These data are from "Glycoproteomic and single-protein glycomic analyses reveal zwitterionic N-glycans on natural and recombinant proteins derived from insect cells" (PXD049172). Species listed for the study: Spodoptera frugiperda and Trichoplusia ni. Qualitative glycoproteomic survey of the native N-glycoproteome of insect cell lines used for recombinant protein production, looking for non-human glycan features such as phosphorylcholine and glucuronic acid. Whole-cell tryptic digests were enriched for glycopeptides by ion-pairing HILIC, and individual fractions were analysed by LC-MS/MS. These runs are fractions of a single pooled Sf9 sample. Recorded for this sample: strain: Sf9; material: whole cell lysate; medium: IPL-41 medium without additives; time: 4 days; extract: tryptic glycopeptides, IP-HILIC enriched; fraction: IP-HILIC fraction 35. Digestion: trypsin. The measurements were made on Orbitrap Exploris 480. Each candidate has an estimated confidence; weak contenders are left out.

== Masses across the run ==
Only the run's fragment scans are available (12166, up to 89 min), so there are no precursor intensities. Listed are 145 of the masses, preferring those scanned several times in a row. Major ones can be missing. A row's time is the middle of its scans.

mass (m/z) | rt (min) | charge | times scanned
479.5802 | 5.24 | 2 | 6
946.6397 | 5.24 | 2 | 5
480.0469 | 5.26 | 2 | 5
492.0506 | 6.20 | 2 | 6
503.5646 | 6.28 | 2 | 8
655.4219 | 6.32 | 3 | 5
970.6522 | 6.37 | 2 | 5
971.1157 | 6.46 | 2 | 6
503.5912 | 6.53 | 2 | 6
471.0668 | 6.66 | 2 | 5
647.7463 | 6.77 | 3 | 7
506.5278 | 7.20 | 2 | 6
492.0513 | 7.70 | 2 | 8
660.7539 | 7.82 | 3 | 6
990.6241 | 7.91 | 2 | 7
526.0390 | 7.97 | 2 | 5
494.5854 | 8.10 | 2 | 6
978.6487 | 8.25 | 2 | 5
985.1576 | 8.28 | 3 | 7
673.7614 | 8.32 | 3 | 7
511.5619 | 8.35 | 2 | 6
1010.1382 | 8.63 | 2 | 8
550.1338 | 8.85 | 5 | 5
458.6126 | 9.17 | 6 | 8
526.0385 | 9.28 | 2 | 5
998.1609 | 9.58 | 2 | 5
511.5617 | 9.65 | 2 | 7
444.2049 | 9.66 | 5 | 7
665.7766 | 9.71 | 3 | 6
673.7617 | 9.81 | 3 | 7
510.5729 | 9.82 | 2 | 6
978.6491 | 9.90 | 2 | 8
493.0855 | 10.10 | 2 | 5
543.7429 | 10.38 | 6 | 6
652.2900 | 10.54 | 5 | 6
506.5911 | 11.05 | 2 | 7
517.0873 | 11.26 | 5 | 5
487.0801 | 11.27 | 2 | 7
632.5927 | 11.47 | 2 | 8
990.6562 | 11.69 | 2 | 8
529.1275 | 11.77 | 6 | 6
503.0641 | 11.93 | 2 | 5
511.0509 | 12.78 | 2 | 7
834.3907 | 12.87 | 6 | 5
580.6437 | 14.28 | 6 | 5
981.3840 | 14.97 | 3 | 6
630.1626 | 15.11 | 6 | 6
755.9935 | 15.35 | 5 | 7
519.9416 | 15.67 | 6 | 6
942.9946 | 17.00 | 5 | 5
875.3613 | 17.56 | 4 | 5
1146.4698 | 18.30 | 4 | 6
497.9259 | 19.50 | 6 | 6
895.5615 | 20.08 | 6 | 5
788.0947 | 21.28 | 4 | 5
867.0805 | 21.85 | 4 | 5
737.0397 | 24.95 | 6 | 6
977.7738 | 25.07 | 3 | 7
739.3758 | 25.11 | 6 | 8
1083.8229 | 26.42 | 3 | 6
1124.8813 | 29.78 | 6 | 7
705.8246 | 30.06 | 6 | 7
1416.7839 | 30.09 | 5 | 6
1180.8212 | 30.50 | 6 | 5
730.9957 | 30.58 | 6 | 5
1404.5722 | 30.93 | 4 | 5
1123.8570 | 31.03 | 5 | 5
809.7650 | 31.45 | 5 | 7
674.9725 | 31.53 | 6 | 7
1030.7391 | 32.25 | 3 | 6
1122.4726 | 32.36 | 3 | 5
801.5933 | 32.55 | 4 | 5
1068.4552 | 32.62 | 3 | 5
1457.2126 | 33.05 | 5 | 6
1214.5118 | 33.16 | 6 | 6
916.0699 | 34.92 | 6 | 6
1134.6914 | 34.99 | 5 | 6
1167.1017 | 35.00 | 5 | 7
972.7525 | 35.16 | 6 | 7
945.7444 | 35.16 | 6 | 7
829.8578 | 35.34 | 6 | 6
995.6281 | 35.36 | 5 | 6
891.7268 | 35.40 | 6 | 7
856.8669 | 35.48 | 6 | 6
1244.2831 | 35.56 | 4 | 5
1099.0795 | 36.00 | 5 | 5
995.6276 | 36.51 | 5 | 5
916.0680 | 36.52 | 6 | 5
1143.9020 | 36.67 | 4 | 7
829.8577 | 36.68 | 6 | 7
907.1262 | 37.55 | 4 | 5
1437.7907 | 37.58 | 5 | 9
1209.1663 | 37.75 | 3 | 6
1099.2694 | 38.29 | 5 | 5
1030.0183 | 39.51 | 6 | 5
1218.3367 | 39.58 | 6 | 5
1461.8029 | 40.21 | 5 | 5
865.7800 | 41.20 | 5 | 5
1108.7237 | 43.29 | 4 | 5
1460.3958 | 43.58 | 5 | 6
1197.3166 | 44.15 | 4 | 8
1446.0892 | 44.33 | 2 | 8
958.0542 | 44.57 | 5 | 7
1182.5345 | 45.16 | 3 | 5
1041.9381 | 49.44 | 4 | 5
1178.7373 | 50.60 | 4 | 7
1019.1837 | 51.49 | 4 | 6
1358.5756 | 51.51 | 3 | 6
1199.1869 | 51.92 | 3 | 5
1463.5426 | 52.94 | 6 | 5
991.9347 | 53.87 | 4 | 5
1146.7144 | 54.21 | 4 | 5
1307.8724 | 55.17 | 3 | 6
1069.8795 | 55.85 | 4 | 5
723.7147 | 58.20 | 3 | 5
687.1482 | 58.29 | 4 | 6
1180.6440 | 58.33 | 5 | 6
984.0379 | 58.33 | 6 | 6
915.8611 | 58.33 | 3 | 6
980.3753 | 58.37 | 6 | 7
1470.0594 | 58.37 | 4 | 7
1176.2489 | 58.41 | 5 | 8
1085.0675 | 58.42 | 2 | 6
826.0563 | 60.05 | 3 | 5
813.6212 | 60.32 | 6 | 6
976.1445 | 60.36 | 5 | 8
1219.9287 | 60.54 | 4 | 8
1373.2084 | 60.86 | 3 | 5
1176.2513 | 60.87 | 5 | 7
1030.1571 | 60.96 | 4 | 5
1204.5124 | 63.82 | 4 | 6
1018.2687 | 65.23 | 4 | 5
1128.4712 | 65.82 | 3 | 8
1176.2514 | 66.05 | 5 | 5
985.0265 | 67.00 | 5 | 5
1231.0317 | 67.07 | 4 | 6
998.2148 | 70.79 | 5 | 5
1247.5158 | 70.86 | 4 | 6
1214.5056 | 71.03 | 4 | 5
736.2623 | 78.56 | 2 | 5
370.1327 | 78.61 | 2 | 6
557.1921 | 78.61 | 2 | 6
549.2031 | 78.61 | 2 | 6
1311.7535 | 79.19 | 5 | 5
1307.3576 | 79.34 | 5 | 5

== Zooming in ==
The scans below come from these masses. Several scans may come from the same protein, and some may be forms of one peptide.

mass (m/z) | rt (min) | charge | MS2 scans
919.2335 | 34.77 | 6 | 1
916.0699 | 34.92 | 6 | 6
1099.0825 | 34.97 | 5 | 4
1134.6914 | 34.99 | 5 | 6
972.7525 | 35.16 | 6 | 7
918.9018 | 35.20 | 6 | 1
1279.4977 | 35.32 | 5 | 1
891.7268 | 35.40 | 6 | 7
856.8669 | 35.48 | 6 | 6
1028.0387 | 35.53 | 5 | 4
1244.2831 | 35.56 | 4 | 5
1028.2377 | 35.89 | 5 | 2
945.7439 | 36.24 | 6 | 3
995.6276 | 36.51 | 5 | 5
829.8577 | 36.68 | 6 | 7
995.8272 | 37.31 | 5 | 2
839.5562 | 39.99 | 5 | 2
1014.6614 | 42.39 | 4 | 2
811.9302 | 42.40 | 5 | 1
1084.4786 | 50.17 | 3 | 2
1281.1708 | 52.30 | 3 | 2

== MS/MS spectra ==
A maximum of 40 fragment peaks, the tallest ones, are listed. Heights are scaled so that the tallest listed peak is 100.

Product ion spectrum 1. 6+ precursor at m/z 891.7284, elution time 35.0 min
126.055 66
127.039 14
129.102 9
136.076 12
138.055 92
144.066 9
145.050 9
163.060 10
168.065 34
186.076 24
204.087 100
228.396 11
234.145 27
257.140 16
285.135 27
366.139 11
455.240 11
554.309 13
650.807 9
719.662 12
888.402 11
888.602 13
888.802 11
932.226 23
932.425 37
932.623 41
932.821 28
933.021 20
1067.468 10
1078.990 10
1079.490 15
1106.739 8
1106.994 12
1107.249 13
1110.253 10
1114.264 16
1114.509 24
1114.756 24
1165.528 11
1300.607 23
Leading candidate: none found

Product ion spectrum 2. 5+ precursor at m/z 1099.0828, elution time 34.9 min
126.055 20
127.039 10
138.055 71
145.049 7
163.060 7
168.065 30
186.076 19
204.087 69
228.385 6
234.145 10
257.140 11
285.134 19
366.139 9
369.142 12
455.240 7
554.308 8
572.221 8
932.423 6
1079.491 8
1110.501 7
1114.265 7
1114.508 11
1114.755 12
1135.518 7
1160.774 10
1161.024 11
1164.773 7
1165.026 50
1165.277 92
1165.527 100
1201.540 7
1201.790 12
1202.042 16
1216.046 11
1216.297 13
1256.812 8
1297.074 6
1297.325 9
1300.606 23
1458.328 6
Leading candidate: unidentified

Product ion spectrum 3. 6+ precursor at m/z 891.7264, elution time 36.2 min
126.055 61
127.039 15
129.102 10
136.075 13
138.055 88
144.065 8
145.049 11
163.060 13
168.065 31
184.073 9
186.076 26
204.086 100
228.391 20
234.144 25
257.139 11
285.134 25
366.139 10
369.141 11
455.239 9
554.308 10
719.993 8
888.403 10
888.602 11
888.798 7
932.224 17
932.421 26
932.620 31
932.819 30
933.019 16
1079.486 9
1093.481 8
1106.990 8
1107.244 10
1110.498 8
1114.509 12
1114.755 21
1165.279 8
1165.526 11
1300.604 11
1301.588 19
Leading candidate: none found

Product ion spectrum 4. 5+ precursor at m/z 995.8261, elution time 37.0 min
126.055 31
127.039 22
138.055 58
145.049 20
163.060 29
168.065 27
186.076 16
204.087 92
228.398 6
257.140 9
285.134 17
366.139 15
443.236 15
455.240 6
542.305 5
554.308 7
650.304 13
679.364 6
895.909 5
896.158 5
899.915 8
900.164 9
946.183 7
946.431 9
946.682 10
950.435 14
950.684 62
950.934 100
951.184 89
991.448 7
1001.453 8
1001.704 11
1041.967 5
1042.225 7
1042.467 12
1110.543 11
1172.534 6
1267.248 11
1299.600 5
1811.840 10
Leading candidate: no peptide assigned

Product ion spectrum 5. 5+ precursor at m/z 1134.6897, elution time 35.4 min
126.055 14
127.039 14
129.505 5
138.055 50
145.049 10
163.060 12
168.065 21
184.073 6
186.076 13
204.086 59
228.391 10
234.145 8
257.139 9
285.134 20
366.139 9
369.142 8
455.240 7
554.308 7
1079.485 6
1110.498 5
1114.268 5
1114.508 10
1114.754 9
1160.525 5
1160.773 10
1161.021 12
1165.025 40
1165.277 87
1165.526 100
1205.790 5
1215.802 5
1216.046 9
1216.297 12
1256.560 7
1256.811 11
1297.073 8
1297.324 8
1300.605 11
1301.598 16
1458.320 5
Leading candidate: none found

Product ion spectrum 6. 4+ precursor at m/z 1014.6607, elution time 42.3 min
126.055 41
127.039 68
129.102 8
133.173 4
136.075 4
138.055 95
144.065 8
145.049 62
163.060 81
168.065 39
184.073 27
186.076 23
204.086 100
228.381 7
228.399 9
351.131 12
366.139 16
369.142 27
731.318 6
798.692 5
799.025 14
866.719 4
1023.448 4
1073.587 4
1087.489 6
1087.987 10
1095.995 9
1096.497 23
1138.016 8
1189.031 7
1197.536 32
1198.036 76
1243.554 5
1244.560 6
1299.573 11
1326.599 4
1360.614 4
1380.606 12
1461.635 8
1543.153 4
Leading candidate: no reliable match

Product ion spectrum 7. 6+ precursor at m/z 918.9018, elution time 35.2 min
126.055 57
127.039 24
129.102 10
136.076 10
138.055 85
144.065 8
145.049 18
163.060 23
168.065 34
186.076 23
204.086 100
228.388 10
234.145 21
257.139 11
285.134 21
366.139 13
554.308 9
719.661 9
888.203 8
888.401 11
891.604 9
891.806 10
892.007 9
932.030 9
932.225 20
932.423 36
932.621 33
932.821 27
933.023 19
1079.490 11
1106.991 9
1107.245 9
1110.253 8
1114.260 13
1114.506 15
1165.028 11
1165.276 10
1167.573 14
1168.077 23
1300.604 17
Leading candidate: no peptide assigned

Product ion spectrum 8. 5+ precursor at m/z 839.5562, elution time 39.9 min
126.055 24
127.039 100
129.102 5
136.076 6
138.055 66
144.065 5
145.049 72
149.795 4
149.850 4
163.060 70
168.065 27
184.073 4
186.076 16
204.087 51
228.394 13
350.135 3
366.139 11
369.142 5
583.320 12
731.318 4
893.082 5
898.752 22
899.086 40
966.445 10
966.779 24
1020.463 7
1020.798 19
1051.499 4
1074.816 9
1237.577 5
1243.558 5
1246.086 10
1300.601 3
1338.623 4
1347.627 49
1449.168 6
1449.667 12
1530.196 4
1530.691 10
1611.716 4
Leading candidate: unassigned

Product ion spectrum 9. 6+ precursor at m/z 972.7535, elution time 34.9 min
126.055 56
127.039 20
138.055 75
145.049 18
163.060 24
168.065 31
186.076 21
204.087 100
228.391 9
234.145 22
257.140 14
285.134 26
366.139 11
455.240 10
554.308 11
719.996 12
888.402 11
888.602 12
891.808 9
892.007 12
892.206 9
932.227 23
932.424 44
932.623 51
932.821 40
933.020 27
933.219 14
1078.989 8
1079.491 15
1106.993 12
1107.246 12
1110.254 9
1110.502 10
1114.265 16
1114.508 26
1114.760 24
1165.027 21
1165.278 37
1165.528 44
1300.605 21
Leading candidate: unassigned

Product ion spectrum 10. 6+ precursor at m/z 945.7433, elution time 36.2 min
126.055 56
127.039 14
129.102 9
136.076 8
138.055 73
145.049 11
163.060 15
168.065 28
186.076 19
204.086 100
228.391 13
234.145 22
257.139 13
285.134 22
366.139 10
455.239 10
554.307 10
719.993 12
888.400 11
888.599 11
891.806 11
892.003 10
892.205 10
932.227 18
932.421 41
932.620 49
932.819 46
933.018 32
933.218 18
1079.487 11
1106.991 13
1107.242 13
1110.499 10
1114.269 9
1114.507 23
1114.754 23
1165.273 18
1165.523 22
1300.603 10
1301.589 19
Leading candidate: no peptide assigned

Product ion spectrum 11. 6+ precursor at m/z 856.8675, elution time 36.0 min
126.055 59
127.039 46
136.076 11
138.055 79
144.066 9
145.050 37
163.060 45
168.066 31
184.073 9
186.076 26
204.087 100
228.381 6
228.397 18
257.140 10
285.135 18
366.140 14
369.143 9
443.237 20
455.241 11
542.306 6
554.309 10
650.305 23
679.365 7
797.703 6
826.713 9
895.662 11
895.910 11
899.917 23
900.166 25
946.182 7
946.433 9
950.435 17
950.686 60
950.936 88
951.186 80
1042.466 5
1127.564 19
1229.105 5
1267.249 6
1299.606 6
Leading candidate: unassigned

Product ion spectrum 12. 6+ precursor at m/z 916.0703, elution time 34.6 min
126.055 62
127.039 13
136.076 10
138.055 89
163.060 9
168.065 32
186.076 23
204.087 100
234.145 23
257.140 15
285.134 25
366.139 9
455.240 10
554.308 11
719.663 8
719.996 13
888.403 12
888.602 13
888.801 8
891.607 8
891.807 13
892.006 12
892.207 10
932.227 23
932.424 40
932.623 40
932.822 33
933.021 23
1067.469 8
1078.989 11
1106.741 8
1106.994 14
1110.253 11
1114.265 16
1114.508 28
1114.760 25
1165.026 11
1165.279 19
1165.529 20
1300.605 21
Leading candidate: unidentified

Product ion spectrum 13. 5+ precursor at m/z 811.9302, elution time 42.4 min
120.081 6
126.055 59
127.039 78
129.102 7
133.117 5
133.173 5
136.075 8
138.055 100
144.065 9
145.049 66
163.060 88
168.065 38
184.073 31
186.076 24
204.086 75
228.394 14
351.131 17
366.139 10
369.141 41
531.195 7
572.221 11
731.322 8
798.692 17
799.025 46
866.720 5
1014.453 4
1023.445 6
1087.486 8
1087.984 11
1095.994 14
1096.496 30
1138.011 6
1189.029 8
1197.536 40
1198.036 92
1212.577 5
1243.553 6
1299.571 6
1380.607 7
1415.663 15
Leading candidate: YADMLHHEFVHTMNGFN[Glycan:HexNAc2Hex9]K (prob. 90%)
Protein: Procathepsin L (LOC118276442, A0A2H1VVV9)
Fragment matches: 1014.453: y17 2+; 731.322: b6; 1243.553: b10; 1380.607: b11; 129.102: y1-H2O; 138.055: HexNAc fragment oxonium; 144.065: HexNAc fragment oxonium; 168.065: HexNAc-2H2O oxonium; 186.076: HexNAc-H2O oxonium; 204.086: HexNAc oxonium; 366.139: HexHexNAc oxonium; 798.692: Y1 3+; 1095.994: Y0 2+; 1197.536: Y1 2+; 120.081: immonium F; 136.075: immonium Y; 799.025: Y1 3+ iso1; 1096.496: Y0 2+ iso1; 1198.036: Y1 2+ iso1

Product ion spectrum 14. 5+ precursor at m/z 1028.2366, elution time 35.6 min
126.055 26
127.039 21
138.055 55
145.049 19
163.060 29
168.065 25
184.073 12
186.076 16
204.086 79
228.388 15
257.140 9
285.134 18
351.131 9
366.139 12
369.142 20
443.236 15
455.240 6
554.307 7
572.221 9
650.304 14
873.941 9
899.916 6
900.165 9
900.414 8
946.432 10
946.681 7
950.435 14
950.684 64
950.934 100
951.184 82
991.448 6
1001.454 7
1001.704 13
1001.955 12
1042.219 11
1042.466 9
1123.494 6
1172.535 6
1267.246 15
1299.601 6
Leading candidate: not identified

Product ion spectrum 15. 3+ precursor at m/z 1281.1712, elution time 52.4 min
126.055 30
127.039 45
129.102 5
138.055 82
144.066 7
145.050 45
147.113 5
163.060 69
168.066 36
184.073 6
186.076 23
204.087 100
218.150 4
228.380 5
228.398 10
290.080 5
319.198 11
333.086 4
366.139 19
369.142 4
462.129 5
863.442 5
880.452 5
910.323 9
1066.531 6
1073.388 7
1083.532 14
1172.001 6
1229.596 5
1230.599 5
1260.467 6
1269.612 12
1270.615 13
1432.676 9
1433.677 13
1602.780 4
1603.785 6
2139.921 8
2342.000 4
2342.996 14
Leading candidate: no peptide assigned

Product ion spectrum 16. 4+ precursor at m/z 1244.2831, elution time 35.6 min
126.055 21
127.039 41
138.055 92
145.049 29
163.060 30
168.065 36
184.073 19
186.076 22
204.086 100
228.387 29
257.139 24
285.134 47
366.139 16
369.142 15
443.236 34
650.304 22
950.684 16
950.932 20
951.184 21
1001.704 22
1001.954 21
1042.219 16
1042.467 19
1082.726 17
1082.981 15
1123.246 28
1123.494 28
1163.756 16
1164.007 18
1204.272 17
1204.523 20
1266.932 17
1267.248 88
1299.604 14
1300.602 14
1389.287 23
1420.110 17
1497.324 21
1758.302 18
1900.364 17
Leading candidate: no confident match

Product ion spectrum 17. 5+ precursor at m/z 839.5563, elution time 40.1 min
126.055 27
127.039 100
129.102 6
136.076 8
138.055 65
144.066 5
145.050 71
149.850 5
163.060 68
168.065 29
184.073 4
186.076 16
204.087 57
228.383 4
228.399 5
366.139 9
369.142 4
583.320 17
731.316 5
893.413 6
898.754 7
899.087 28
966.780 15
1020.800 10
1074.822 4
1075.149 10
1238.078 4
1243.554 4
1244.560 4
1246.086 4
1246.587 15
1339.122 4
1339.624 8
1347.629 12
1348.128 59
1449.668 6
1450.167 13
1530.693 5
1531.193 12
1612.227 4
Leading candidate: not identified

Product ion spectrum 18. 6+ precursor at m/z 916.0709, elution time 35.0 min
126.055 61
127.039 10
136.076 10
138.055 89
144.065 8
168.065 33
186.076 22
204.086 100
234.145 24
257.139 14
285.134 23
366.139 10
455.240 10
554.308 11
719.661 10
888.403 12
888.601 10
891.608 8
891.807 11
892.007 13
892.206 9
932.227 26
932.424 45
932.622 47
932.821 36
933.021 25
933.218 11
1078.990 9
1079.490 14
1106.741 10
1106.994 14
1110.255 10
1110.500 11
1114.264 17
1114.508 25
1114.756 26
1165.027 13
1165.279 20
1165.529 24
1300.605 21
Leading candidate: no peptide assigned

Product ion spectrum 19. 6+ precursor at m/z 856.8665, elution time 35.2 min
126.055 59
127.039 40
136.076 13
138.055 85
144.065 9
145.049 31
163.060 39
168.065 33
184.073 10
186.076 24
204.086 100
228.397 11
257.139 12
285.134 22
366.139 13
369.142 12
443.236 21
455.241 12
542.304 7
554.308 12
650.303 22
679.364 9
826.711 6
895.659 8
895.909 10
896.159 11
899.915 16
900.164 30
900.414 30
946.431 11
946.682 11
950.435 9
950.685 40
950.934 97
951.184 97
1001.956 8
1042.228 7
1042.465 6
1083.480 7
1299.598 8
Leading candidate: unassigned

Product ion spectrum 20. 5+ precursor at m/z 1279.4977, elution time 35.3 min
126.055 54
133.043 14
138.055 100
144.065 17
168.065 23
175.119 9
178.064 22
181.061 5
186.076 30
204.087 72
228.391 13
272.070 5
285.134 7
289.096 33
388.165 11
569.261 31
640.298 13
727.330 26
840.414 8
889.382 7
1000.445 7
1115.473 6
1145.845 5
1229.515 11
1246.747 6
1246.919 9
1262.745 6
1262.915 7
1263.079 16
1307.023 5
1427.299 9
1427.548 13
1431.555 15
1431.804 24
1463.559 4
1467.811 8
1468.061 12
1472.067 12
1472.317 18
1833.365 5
Leading candidate: unassigned

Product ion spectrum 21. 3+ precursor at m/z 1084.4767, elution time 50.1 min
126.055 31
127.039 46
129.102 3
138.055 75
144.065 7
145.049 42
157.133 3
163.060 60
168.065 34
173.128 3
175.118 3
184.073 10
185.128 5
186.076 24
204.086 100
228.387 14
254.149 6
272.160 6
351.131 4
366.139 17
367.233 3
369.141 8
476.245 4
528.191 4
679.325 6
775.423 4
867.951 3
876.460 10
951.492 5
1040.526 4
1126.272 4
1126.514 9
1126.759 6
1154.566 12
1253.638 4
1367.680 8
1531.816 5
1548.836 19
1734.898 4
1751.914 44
Leading candidate: LASINVNTFIN[Glycan:HexNAc2Hex8]NTK (prob. 90%)
Protein: Carboxylic ester hydrolase (SFRICE_018482, A0A2H1V1G6)
Fragment matches: 476.245: y4; 951.492: y8; 185.128: b2; 272.160: b3; 129.102: y1-H2O; 254.149: b3-H2O; 367.233: b4-H2O; 157.133: a2; 138.055: HexNAc fragment oxonium; 144.065: HexNAc fragment oxonium; 168.065: HexNAc-2H2O oxonium; 186.076: HexNAc-H2O oxonium; 204.086: HexNAc oxonium; 366.139: HexHexNAc oxonium; 528.191: Hex2HexNAc oxonium; 876.460: Y1 2+; 1548.836: Y0; 1751.914: Y1

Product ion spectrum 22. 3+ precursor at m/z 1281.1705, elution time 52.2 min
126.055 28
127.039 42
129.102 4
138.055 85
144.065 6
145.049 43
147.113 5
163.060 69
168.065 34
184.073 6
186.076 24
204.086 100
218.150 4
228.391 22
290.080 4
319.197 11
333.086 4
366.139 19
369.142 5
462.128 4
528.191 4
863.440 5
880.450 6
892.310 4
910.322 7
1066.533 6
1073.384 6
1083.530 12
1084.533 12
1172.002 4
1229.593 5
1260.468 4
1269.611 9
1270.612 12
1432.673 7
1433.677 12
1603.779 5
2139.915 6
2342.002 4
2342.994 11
Leading candidate: no reliable match

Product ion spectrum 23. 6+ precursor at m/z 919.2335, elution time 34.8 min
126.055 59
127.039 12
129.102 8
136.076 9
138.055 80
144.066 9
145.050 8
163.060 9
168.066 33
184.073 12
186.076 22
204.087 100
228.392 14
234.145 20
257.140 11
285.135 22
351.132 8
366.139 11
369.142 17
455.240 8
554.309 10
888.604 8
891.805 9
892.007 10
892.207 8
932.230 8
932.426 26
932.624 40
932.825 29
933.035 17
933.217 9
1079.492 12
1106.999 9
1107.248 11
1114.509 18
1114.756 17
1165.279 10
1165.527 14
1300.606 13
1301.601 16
Leading candidate: unidentified

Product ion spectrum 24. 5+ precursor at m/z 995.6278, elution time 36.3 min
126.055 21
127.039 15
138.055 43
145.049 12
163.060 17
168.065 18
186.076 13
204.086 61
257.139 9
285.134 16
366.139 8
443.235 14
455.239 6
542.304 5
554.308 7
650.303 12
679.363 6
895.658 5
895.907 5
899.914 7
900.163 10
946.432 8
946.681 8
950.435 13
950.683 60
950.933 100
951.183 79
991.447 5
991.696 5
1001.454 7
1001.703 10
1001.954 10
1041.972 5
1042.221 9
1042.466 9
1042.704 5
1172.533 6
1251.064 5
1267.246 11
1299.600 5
Leading candidate: unidentified

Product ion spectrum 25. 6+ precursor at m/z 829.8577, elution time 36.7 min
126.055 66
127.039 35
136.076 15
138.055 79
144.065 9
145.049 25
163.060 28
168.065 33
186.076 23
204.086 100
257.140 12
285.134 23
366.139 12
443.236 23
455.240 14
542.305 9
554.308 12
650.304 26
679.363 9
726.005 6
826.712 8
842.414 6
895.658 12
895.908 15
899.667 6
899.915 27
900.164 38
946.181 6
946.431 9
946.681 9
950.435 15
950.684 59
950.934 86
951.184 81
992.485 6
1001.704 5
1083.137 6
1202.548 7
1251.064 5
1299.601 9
Leading candidate: HFGLVSGGSYN[Glycan:HexNAc2Hex6]SSQGC[Carbamidomethyl]RPYEIPPC[Carbamidomethyl]EHHVPGNR (prob. 90%)
Protein: Cathepsin B-like (LOC118264335, A0A9R0CXK9)
Fragment matches: 443.236: y4; 542.305: y5; 679.363: y6; 1202.548: y10; 1299.601: y11; 650.304: y11 2+; 285.134: b2; 455.240: b4; 554.308: b5; 842.414: b9; 946.431: b18 2+; 257.140: a2; 138.055: HexNAc fragment oxonium; 144.065: HexNAc fragment oxonium; 168.065: HexNAc-2H2O oxonium; 186.076: HexNAc-H2O oxonium; 204.086: HexNAc oxonium; 366.139: HexHexNAc oxonium; 899.667: Y0 4+; 950.435: Y1 4+; 136.076: immonium Y; 950.684: Y1 4+ iso1; 950.934: Y1 4+ iso2; 951.184: Y1 4+ iso3

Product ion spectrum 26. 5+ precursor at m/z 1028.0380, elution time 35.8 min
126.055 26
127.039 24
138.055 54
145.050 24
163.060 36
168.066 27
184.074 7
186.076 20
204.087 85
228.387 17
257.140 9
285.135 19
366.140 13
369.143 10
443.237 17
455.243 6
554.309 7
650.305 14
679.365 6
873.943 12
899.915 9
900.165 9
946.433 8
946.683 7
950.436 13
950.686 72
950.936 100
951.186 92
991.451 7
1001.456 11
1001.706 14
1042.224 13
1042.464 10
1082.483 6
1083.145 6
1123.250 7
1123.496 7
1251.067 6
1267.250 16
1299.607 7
Leading candidate: no peptide assigned

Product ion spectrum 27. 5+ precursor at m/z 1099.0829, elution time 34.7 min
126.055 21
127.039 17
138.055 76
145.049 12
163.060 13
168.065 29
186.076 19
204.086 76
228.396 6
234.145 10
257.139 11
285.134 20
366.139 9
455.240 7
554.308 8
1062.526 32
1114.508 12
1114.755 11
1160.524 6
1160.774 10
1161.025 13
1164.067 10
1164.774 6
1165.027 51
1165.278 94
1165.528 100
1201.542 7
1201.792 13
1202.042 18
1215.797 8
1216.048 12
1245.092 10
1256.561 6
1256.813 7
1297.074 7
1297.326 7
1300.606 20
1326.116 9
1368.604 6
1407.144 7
Leading candidate: no confident match

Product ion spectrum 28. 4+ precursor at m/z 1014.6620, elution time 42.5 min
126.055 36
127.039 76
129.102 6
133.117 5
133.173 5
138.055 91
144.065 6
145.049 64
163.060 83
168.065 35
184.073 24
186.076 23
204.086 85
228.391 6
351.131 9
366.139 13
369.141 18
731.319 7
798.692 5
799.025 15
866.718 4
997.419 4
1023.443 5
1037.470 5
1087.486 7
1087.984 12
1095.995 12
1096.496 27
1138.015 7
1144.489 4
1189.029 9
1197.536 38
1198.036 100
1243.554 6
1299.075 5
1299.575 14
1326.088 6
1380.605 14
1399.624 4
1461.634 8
Leading candidate: YADMLHHEFVHTMNGFN[Glycan:HexNAc2Hex9]K (prob. 90%)
Protein: Procathepsin L (LOC118276442, A0A2H1VVV9)
Fragment matches: 731.319: b6; 997.419: b8; 1144.489: b9; 1243.554: b10; 1380.605: b11; 129.102: y1-H2O; 138.055: HexNAc fragment oxonium; 144.065: HexNAc fragment oxonium; 168.065: HexNAc-2H2O oxonium; 186.076: HexNAc-H2O oxonium; 204.086: HexNAc oxonium; 366.139: HexHexNAc oxonium; 798.692: Y1 3+; 1095.995: Y0 2+; 1197.536: Y1 2+; 1299.075: Y2 2+; 1096.496: Y0 2+ iso1; 1198.036: Y1 2+ iso1; 1299.575: Y2 2+ iso1

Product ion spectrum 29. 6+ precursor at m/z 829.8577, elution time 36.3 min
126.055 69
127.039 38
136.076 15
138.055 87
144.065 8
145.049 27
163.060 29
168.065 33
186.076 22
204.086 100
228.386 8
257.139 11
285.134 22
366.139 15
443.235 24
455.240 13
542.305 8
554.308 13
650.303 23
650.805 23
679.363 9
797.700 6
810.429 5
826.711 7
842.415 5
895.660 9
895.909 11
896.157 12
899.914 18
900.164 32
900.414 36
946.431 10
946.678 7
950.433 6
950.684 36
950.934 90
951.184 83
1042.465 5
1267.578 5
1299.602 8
Leading candidate: not identified

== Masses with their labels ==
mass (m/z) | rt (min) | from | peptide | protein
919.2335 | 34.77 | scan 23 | no label | -
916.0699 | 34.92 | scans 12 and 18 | no label | -
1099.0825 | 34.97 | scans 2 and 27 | no label | -
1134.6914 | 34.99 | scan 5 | no label | -
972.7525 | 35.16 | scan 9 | no label | -
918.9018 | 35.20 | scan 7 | no label | -
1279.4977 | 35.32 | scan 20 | no label | -
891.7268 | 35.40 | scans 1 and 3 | no label | -
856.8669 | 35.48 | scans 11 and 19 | no label | -
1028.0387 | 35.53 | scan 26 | no label | -
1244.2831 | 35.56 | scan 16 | no label | -
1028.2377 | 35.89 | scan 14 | no label | -
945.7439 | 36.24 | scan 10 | no label | -
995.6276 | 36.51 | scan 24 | no label | -
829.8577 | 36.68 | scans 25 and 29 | HFGLVSGGSYN[Glycan:HexNAc2Hex6]SSQGC[Carbamidomethyl]RPYEIPPC[Carbamidomethyl]EHHVPGNR | Cathepsin B-like (A0A9R0CXK9)
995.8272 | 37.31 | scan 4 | no label | -
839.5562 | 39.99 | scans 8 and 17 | no label | -
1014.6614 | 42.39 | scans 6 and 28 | YADMLHHEFVHTMNGFN[Glycan:HexNAc2Hex9]K | Procathepsin L (A0A2H1VVV9)
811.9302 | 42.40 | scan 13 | YADMLHHEFVHTMNGFN[Glycan:HexNAc2Hex9]K | Procathepsin L (A0A2H1VVV9)
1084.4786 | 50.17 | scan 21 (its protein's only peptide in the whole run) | LASINVNTFIN[Glycan:HexNAc2Hex8]NTK | Carboxylic ester hydrolase (A0A2H1V1G6) (rests on one peptide)
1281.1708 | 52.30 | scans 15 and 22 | no label | -